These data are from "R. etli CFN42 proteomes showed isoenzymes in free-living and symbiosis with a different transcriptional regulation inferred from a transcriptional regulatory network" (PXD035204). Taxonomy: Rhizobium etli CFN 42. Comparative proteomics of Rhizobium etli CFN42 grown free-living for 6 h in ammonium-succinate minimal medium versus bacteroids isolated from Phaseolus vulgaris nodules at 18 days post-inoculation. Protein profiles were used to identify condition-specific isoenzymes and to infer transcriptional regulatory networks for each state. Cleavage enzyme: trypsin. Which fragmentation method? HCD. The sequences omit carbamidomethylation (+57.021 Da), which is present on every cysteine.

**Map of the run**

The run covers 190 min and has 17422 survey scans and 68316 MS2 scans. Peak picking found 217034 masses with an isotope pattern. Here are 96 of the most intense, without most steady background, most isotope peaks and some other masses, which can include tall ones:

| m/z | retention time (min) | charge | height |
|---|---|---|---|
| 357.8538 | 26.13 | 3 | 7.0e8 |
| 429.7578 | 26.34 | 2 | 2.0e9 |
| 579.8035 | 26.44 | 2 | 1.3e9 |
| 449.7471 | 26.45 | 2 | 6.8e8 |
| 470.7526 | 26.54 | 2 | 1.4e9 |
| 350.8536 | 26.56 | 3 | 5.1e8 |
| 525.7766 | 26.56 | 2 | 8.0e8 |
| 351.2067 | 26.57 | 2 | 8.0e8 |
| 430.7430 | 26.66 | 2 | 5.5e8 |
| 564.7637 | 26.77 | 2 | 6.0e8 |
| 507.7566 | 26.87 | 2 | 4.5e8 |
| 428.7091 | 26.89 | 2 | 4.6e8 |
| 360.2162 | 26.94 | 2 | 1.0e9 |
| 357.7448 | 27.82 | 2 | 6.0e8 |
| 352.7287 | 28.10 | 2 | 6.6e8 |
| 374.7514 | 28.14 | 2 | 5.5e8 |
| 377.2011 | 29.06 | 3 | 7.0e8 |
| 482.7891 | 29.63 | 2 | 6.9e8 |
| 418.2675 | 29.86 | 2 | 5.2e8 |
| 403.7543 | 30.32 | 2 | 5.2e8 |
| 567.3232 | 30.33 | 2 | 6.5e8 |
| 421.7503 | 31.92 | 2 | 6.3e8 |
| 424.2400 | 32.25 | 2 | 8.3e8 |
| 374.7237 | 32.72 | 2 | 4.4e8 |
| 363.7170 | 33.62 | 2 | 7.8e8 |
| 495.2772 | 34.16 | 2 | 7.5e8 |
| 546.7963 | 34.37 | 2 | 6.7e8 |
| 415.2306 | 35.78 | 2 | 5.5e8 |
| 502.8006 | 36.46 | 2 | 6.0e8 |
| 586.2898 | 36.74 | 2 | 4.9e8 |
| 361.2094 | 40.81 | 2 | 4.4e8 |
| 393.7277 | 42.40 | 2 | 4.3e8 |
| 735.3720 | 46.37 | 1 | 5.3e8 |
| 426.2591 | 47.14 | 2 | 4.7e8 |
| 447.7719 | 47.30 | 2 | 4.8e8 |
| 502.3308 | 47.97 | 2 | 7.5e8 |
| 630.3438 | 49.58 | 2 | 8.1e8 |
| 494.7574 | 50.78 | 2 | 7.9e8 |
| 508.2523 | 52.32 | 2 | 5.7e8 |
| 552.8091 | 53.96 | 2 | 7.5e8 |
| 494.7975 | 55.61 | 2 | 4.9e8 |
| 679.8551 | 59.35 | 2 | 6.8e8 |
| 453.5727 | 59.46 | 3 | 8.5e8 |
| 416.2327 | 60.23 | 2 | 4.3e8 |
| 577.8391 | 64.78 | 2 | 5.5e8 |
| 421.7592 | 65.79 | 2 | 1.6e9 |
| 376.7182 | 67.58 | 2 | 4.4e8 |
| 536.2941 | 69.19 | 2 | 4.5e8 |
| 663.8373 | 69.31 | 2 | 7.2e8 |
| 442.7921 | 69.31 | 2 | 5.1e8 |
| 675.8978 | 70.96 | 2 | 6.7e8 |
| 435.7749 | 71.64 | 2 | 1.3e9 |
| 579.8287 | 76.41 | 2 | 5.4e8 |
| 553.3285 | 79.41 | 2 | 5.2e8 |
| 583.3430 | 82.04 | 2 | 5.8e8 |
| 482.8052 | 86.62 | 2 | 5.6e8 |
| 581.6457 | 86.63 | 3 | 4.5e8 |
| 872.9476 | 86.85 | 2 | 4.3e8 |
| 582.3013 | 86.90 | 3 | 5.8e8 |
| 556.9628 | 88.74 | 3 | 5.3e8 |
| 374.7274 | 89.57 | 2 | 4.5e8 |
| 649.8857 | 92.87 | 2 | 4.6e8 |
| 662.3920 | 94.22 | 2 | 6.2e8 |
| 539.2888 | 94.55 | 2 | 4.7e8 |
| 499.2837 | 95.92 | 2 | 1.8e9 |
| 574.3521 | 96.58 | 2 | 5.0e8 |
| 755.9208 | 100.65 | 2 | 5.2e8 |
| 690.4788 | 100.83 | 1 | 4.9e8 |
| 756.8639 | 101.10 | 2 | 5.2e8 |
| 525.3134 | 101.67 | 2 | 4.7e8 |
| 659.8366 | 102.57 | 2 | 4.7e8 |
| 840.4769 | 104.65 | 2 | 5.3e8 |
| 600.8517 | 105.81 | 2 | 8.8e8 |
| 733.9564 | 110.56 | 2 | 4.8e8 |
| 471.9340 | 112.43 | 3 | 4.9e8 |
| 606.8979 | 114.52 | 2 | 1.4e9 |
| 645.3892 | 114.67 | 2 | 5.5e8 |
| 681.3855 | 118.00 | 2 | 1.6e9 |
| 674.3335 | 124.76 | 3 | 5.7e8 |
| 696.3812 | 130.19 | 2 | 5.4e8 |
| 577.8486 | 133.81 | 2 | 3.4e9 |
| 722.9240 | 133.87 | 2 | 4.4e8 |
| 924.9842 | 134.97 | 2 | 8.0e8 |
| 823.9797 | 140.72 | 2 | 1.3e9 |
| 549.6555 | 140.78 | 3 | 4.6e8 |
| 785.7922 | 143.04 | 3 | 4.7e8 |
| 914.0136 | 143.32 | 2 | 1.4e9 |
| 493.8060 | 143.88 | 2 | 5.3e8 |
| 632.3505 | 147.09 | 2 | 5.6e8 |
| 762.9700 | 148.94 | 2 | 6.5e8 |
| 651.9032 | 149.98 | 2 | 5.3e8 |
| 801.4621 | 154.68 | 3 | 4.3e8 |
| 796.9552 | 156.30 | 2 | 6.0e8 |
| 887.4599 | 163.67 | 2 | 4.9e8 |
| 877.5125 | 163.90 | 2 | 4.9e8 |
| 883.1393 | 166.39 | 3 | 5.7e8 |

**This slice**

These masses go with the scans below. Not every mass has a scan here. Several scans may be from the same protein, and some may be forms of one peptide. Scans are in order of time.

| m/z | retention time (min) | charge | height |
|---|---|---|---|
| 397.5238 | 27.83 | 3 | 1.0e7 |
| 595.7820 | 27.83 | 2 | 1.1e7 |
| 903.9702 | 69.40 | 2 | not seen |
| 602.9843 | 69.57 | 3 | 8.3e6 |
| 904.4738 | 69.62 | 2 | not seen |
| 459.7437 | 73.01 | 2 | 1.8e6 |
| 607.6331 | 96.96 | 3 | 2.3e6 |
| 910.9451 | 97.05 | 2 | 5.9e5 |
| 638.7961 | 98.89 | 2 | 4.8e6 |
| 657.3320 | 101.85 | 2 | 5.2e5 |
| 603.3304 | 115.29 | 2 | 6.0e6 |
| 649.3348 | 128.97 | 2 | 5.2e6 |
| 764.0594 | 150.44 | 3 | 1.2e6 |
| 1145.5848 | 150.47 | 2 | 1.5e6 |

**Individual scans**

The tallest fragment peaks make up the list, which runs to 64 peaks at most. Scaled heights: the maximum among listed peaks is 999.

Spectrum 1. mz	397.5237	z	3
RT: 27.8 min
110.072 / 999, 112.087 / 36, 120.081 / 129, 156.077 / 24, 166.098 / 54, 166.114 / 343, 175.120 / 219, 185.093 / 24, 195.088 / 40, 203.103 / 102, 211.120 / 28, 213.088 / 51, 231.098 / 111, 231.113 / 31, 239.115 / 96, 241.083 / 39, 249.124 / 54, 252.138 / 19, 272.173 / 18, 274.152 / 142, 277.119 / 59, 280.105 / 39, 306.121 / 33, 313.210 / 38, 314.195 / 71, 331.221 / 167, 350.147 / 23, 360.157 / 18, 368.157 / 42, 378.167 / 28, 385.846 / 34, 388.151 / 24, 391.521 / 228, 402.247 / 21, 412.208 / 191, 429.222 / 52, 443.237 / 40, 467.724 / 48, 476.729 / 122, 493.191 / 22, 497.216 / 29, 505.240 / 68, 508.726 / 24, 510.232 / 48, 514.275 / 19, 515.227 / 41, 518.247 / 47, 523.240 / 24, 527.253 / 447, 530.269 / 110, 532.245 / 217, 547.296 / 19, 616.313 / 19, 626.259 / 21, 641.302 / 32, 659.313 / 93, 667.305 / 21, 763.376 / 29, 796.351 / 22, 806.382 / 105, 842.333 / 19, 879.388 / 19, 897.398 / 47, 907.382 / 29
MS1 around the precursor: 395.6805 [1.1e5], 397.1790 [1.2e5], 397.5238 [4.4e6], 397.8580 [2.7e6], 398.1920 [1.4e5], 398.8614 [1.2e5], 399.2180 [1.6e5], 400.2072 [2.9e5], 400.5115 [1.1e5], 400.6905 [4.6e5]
Sequences that fit:
  HTEFETDRR | 99%
Fragment assignments:
mz,ion
110.072,immonium H
112.087,immonium R-NH3
120.081,immonium F
166.114,y2++
175.120,y1
203.103,int TE-CO
211.120,a2
213.088,int TE-H2O
231.098,int TE
239.115,b2
249.124,int EF-CO
274.152,y4++
277.119,int EF
313.210,y2-H2O
314.195,y2-NH3
331.221,y2
350.147,b3-H2O
360.157,int TEF-H2O
368.157,b3
378.167,int TEF
391.521,precursor-H2O+++
412.208,y6++
429.222,y3-NH3
467.724,y7-H2O++
476.729,y7++
493.191,int FETD
497.216,b4-H2O
508.726,b8++
515.227,b4
518.247,y8-H2O++
527.253,y8++
530.269,y4-NH3
547.296,y4
626.259,b5-H2O
659.313,y5-NH3
806.382,y6-NH3
842.333,b7-H2O

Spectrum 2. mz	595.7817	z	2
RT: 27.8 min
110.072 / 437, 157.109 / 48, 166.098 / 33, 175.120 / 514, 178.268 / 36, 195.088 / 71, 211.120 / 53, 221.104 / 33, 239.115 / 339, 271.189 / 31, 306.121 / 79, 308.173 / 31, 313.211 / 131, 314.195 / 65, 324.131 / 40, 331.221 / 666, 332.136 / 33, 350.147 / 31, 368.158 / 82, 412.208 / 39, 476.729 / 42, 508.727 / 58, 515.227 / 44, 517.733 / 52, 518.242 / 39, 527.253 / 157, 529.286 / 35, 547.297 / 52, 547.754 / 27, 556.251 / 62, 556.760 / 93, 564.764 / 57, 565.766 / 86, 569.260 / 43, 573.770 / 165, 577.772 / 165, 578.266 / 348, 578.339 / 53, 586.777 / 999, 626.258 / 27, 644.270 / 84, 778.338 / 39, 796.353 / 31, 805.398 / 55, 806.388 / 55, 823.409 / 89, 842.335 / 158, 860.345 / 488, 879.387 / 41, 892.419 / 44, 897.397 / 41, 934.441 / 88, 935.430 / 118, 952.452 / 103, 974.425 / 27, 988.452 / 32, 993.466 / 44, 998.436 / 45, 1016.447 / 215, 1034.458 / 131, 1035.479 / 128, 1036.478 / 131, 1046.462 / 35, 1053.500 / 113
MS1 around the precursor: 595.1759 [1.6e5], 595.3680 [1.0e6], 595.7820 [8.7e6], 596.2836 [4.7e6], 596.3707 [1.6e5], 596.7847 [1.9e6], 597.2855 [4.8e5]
Same neutral mass as scan 1, in a different charge state and at about the same time. Recurring here: scan 1's b4, b8++, y1, y2, y4, y6++, y7++ and y8++.
Sequences that fit:
  HTEFETDRR | 99%
Fragment assignments:
mz,ion
110.072,immonium H
157.109,y1-H2O
175.120,y1
211.120,a2
221.104,b2-H2O
239.115,b2
313.211,y2-H2O
314.195,y2-NH3
331.221,y2
350.147,b3-H2O
368.158,b3
412.208,y6++
476.729,y7++
508.727,b8++
515.227,b4
527.253,y8++
529.286,y4-H2O
547.297,y4
586.777,precursor-H2O++
626.258,b5-H2O
644.270,b5
805.398,y6-H2O
806.388,y6-NH3
823.409,y6
842.335,b7-H2O
860.345,b7
934.441,y7-H2O
935.430,y7-NH3
952.452,y7
988.452,a8
998.436,b8-H2O
1016.447,b8
1036.478,y8-NH3
1053.500,y8

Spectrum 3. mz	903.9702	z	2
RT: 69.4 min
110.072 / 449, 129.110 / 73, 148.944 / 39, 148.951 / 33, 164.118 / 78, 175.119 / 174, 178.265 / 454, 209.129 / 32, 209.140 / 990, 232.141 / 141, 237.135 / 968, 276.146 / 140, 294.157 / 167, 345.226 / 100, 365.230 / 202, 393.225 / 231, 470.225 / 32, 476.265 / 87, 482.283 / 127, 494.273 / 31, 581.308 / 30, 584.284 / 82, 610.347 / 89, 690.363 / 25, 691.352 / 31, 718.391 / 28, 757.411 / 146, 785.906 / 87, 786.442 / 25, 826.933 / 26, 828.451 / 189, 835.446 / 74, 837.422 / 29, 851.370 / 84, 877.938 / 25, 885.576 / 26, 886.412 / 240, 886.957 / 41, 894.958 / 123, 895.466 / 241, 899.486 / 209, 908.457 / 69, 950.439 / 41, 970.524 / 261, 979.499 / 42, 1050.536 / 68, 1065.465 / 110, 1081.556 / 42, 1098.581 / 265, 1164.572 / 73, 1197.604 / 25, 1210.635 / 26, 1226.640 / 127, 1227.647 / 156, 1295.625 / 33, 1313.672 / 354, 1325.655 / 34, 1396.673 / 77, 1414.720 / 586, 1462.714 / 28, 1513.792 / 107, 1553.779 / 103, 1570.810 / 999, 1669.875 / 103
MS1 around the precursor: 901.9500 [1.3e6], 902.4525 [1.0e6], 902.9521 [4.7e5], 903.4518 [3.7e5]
Sequences that fit:
  HVGVTSQQAAAFQHLGR | 99%
Fragment assignments:
mz,ion
110.072,immonium H
175.119,y1
209.140,a2
232.141,y2
237.135,b2
276.146,b3-H2O
294.157,b3
345.226,y3
365.230,a4
393.225,b4
476.265,b5-H2O
482.283,y4
494.273,b5
581.308,b6
610.347,y5
691.352,b7-H2O
757.411,y6
785.906,y15++
826.933,y16-NH3++
828.451,y7
835.446,y16++
837.422,b8
895.466,precursor-NH3++
899.486,y8
908.457,b9
970.524,y9
979.499,b10
1050.536,b11
1081.556,y10-NH3
1098.581,y10
1197.604,b12
1226.640,y11
1227.647,y11 isotope
1313.672,y12
1325.655,b13
1414.720,y13
1462.714,b14
1513.792,y14
1553.779,y15-NH3
1570.810,y15
1669.875,y16

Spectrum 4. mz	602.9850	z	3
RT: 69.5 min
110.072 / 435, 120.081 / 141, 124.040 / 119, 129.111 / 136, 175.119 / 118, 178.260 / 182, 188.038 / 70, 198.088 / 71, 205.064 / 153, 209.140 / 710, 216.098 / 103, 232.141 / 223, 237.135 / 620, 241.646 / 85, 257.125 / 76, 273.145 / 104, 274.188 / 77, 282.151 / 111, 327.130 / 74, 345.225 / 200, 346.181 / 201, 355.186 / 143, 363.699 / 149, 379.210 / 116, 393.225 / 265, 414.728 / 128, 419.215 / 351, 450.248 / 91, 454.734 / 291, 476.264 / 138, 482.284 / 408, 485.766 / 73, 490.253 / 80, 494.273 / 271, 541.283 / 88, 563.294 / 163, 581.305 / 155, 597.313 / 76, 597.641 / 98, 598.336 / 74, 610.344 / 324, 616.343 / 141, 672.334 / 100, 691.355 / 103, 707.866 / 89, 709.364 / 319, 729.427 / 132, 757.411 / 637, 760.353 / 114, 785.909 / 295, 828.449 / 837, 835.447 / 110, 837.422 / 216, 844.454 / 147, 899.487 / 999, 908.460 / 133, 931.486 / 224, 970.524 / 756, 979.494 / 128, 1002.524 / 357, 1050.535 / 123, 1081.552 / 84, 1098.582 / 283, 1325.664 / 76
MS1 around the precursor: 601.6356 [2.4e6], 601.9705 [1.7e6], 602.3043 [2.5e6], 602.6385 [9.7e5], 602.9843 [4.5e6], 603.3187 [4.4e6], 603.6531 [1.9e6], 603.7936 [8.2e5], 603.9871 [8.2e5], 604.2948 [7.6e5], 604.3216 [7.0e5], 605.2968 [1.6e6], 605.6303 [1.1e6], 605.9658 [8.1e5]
The same neutral mass as scan 3, at another charge and at about the same time. The peaks in common include scan 3's y5, y6, y7, y8, y9, y10, y15++ and y16++.
Sequences that fit:
  HVGVTSQQAAAFQHLGR | 99%
Fragment assignments:
mz,ion
110.072,immonium H
120.081,immonium F
175.119,y1
198.088,int SQ-H2O
209.140,a2
216.098,int SQ
232.141,y2
237.135,b2
241.646,y4++
257.125,int QQ
282.151,b6-H2O++
345.225,y3
346.181,b7-H2O++
355.186,b7++
379.210,y6++
393.225,b4
414.728,y7++
419.215,b8++
450.248,y8++
454.734,b9++
476.264,b5-H2O
482.284,y4
485.766,y9++
490.253,b10++
494.273,b5
541.283,y10-NH3++
563.294,b6-H2O
581.305,b6
597.313,precursor-NH3+++
610.344,y5
691.355,b7-H2O
707.866,y13++
709.364,b7
757.411,y6
785.909,y15++
828.449,y7
835.447,y16++
837.422,b8
899.487,y8
908.460,b9
970.524,y9
979.494,b10
1050.535,b11
1081.552,y10-NH3
1098.582,y10
1325.664,b13

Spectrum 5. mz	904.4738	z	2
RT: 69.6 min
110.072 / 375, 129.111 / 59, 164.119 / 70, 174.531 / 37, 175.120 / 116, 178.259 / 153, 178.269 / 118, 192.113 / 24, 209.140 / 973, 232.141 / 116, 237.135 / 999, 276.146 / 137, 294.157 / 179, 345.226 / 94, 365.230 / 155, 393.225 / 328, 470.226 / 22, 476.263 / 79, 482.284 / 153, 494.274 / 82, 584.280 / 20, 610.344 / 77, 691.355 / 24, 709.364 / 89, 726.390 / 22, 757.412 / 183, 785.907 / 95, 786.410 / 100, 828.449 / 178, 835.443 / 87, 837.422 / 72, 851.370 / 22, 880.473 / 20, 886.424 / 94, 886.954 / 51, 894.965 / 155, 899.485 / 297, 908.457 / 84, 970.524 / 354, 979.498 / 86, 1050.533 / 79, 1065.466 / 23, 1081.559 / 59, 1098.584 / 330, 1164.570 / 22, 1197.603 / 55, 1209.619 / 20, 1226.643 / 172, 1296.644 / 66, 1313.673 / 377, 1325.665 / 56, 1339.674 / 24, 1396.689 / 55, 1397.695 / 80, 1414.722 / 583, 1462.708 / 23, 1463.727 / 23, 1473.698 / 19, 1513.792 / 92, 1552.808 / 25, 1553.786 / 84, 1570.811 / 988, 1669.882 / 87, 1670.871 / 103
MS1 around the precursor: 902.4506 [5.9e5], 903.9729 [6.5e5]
Sequences that fit:
  HVGVTSQQAAAFQHLGR isolated at M+1 | 99%
Fragment assignments:
mz,ion
110.072,immonium H
175.120,y1
209.140,a2
232.141,y2
237.135,b2
276.146,b3-H2O
294.157,b3
345.226,y3
365.230,a4
393.225,b4
476.263,b5-H2O
482.284,y4
494.274,b5
610.344,y5
691.355,b7-H2O
709.364,b7
757.412,y6
785.907,y15++
786.410,y15++ isotope
828.449,y7
835.443,y16++
837.422,b8
894.965,precursor-H2O++
899.485,y8
908.457,b9
970.524,y9
979.498,b10
1050.533,b11
1081.559,y10-NH3
1098.584,y10
1197.603,b12
1209.619,y11-NH3
1226.643,y11
1296.644,y12-NH3
1313.673,y12
1325.665,b13
1397.695,y13-NH3
1414.722,y13
1513.792,y14
1552.808,y15-H2O
1553.786,y15-NH3
1570.811,y15
1669.882,y16

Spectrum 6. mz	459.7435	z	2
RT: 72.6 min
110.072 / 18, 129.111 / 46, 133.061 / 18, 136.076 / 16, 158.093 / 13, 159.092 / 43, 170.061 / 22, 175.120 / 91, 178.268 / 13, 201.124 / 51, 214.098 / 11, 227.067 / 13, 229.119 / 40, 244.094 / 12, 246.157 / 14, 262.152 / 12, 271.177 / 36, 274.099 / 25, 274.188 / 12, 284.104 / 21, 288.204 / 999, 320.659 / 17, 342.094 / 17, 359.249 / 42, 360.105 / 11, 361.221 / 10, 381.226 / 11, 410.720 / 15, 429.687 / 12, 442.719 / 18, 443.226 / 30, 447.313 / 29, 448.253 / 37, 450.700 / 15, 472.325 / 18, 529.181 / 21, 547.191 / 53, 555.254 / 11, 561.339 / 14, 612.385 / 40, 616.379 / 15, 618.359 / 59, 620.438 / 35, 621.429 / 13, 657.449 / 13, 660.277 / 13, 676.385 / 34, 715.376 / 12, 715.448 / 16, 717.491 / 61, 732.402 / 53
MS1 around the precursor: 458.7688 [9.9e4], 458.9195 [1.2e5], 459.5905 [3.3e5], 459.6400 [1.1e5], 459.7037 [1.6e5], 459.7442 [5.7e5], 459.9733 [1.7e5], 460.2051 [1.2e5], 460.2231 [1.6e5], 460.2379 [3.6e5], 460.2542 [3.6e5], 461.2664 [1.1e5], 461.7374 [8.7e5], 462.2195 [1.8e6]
Sequences that fit:
  WNGLSVSR | 99%
Fragment assignments:
mz,ion
158.093,y1-NH3
159.092,immonium W
175.120,y1
262.152,y2
284.104,b2-NH3
361.221,y3
448.253,y4
561.339,y5
618.359,y6
715.376,y7-NH3
732.402,y7

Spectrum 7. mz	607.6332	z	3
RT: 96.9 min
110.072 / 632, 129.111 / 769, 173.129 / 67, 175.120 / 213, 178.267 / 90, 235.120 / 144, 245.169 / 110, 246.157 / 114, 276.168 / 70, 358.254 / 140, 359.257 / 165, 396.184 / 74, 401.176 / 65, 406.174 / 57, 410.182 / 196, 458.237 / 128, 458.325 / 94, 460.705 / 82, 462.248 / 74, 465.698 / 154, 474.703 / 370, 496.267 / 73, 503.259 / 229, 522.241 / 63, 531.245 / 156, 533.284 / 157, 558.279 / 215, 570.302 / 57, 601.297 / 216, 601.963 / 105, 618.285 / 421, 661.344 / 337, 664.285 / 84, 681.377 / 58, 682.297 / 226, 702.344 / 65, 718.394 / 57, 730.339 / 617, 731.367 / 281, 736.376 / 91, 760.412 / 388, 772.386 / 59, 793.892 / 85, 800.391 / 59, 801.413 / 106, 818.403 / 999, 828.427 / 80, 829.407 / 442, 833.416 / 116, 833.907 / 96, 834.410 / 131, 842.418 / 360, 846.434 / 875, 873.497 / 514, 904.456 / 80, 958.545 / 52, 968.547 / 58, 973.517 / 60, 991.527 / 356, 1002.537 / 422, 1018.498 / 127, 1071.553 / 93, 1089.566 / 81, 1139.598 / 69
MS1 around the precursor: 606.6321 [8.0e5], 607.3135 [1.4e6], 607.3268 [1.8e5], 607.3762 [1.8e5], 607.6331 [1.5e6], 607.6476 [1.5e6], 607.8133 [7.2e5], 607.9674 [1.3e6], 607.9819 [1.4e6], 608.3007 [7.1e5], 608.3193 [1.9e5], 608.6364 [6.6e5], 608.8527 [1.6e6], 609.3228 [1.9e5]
Sequences that fit:
  HPDAFNHELVQAWTR | 99%
Fragment assignments:
mz,ion
110.072,immonium H
175.120,y1
235.120,b2
276.168,y2
401.176,b7-H2O++
410.182,b7++
462.248,y3
465.698,b8-H2O++
474.703,b8++
522.241,b9-H2O++
531.245,b9++
533.284,y4
570.302,y9++
601.963,precursor-NH3+++
661.344,y5
664.285,b6-H2O
682.297,b6
736.376,y12++
760.412,y6
793.892,y13++
833.416,y14-H2O++
833.907,y14-NH3++
834.410,y14-NH3++ isotope
842.418,y14++
873.497,y7
1002.537,y8
1139.598,y9

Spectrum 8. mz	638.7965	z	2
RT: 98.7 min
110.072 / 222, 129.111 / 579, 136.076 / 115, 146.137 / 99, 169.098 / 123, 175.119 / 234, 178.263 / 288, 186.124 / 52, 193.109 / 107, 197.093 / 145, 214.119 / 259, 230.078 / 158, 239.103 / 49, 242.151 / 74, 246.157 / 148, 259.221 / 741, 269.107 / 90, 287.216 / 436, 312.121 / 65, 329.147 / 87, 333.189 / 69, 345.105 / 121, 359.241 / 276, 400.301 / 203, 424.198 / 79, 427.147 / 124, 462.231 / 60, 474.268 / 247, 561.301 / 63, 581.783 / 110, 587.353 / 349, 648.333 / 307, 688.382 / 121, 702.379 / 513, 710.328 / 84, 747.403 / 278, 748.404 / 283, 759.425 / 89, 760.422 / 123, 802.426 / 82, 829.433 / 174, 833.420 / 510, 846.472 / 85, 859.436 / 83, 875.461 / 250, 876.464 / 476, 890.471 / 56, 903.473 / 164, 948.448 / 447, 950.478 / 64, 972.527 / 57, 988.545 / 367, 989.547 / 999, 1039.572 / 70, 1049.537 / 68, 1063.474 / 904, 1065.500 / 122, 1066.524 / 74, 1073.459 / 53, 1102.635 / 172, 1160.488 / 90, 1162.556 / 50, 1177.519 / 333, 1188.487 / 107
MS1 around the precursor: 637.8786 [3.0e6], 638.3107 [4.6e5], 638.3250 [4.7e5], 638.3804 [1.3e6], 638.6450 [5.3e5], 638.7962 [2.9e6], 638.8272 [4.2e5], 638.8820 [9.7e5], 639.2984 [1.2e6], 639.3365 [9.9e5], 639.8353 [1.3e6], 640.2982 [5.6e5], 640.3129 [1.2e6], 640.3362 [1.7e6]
Sequences that fit:
  VNDDMDLDIAR | 99%
Fragment assignments:
mz,ion
175.119,y1
186.124,a2
197.093,b2-NH3
214.119,b2
246.157,y2
312.121,b3-NH3
329.147,b3
345.105,int NDD
359.241,y3
427.147,b4-NH3
474.268,y4
587.353,y5
702.379,y6
833.420,y7
948.448,y8
1063.474,y9
1160.488,y10-NH3
1177.519,y10

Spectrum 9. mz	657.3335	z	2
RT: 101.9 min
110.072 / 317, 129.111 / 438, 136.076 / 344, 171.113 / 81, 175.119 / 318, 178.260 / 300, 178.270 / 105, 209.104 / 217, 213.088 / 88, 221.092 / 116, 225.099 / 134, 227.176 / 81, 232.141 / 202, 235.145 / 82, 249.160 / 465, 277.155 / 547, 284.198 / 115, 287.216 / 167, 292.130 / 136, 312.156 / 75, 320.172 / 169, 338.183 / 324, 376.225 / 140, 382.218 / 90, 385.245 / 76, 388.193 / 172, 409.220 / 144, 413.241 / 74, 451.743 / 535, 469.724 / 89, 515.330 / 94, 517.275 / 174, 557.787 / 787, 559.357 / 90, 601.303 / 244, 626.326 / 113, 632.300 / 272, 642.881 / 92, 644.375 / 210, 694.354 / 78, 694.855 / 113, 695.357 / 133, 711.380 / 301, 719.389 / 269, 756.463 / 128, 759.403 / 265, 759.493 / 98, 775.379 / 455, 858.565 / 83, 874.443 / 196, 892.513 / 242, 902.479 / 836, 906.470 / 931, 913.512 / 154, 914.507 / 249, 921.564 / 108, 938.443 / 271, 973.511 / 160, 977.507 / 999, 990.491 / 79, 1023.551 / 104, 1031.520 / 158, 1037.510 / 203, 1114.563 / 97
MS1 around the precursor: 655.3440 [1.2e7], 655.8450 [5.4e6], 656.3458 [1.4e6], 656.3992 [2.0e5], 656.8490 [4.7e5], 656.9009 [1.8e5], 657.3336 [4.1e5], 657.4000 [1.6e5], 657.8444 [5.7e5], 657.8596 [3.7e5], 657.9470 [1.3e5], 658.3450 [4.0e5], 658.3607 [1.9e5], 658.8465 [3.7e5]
Sequences that fit:
  YLVYPDM[Oxidation]QLR | 90%
Fragment assignments:
mz,ion
136.076,immonium Y
175.119,y1
249.160,a2
277.155,b2
376.225,b3
388.193,y6++
469.724,y7++
711.380,y6-CH4SO
775.379,y6
874.443,y7-CH4SO
938.443,y7
973.511,y8-CH4SO
1037.510,y8
Probable co-eluting peptide: LSHAFDELLNR/2 at m/z 657.84, with b3 338.183, b4 409.220, y4 515.330, y5 644.375, y6 759.403, y7 906.470, y8 977.507, y9 1114.563

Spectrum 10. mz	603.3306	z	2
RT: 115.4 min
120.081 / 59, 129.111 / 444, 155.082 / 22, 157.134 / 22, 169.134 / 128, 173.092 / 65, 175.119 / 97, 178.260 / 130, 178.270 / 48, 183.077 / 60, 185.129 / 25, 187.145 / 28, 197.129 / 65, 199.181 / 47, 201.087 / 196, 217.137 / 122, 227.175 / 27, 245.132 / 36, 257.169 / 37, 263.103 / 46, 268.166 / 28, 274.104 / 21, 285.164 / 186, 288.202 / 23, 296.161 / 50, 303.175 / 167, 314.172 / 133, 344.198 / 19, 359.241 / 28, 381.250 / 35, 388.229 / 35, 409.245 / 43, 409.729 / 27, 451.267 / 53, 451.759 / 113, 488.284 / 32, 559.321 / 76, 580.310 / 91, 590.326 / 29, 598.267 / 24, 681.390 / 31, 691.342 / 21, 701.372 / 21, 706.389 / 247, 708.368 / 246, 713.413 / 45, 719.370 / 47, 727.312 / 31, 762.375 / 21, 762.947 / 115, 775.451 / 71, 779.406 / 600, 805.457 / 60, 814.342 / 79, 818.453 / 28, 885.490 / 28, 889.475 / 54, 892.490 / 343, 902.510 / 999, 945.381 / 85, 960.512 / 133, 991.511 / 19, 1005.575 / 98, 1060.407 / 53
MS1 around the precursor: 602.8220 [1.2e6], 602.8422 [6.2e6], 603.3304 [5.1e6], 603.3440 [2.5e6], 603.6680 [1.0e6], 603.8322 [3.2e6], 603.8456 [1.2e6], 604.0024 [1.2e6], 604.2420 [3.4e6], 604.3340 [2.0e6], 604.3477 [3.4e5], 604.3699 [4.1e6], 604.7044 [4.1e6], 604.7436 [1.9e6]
Sequences that fit:
  EALLAQEYLR | 99%
Fragment assignments:
mz,ion
173.092,a2
175.119,y1
183.077,b2-H2O
201.087,b2
288.202,y2
296.161,b3-H2O
314.172,b3
409.245,b4-H2O
451.267,y3
580.310,y4
691.342,y5-NH3
708.368,y5
762.375,y6-NH3
779.406,y6
892.490,y7
1005.575,y8
Probable co-eluting peptide: FDMSEYMER/2 at m/z 604.24, with b2 263.103, y4 598.267, y5 727.312, y6 814.342, y7 945.381, y8 1060.407

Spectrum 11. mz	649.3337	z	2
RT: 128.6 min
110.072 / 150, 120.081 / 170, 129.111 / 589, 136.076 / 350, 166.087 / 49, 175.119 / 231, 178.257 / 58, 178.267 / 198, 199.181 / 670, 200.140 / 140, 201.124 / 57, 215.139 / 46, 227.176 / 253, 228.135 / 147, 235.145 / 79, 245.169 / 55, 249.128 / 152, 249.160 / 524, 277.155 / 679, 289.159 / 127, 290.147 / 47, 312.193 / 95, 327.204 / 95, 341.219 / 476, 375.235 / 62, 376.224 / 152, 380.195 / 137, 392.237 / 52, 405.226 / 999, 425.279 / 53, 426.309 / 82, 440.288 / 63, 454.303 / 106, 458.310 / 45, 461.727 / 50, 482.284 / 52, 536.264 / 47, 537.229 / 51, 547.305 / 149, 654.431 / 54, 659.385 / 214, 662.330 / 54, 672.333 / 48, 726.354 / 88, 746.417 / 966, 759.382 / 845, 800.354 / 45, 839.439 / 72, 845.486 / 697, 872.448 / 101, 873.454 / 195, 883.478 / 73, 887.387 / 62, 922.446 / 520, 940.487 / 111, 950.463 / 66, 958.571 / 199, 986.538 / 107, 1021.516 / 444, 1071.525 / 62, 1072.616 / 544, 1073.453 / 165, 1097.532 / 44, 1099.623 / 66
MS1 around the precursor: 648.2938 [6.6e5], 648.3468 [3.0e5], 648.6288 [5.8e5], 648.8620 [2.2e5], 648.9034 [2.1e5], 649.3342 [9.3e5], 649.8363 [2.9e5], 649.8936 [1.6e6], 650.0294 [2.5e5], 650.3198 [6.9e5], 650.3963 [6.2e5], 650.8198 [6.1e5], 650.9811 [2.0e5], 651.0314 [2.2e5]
Compared with scan 9, the neutral mass is about 16.00 Da lighter. The peaks in common include that scan's b2, b3 and y1. Moved by the same mass, divided by the ion's charge: scan 9's y6 to 759.382, y6++ to 380.195, y7 to 922.446, y7++ to 461.727, y8 to 1021.516.
Sequences that fit:
  YLVYPDMQLR | 99%
Fragment assignments:
mz,ion
136.076,immonium Y
175.119,y1
249.160,a2
277.155,b2
376.224,b3
380.195,y6++
461.727,y7++
547.305,y4
662.330,y5
759.382,y6
922.446,y7
1021.516,y8
Probable co-eluting peptide: LINLVSGQVSIR/2 at m/z 649.89, with b2 227.176, b3 341.219, y3 375.235, b4 454.303, y6 659.385, y7 746.417, y8 845.486, y9 958.571, y10 1072.616

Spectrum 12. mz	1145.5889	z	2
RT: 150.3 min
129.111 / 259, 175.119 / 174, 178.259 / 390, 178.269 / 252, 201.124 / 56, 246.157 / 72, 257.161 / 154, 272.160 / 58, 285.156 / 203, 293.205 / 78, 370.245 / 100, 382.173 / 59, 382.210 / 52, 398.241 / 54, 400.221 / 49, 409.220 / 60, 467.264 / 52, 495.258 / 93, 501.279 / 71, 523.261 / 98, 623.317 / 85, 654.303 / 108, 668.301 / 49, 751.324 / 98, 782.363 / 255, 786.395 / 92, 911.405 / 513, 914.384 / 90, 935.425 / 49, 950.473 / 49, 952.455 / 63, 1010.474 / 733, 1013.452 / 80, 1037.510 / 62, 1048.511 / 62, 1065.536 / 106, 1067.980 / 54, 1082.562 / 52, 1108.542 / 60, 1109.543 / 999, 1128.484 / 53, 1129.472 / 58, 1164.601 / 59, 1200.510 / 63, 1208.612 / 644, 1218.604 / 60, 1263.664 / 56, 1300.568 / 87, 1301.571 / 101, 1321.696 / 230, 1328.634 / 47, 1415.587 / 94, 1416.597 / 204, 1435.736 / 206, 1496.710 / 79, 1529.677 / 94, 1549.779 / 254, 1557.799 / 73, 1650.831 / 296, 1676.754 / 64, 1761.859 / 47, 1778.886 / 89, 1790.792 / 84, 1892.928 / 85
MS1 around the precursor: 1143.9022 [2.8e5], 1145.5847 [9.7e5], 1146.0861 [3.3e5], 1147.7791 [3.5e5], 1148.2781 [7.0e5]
Sequences that fit:
  GGGILNQTNNLVVVEQMNYAR | 99%
Fragment assignments:
mz,ion
175.119,y1
246.157,y2
257.161,a4
285.156,b4
370.245,a5
398.241,b5
409.220,y3
495.258,b6-NH3
523.261,y4
623.317,b7-NH3
654.303,y5
782.363,y6
911.405,y7
952.455,b10-NH3
1010.474,y8
1065.536,b11-NH3
1082.562,b11
1109.543,y9
1164.601,b12-NH3
1208.612,y10
1263.664,b13-NH3
1321.696,y11
1435.736,y12
1549.779,y13
1650.831,y14
1761.859,y15-NH3
1778.886,y15
1892.928,y16

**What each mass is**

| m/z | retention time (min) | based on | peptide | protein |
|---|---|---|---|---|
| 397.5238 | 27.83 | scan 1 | HTEFETDRR | ndvB |
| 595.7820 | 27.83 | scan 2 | HTEFETDRR | ndvB |
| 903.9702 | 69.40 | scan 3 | HVGVTSQQAAAFQHLGR | ndvB |
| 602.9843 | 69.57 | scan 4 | HVGVTSQQAAAFQHLGR | ndvB |
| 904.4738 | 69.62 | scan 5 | HVGVTSQQAAAFQHLGR isolated at M+1 | ndvB |
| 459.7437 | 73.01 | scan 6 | WNGLSVSR | ndvB |
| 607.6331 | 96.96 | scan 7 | HPDAFNHELVQAWTR | ndvB |
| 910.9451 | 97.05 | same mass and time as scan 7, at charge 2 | HPDAFNHELVQAWTR | ndvB |
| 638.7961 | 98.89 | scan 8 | VNDDMDLDIAR | ndvB |
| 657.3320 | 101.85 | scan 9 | YLVYPDM[Oxidation]QLR | ndvB |
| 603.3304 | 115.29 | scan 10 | EALLAQEYLR | ndvB |
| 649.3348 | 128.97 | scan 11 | YLVYPDMQLR | ndvB |
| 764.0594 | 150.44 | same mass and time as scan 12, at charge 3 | GGGILNQTNNLVVVEQMNYAR | ndvB |
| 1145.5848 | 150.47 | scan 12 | GGGILNQTNNLVVVEQMNYAR | ndvB |

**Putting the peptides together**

- Scans 1, 2, 3, 4, 5, 6, 7, 8, 9, 10, 11 and 12: 8 peptides of Beta-1,2-glucan production associated transmembrane protein (ndvB, Q2K345). These scans cover residues 1342-1362, 1568-1575, 1730-1738, 1809-1823, 1830-1856 and 1888-1908 of its 2825 residues.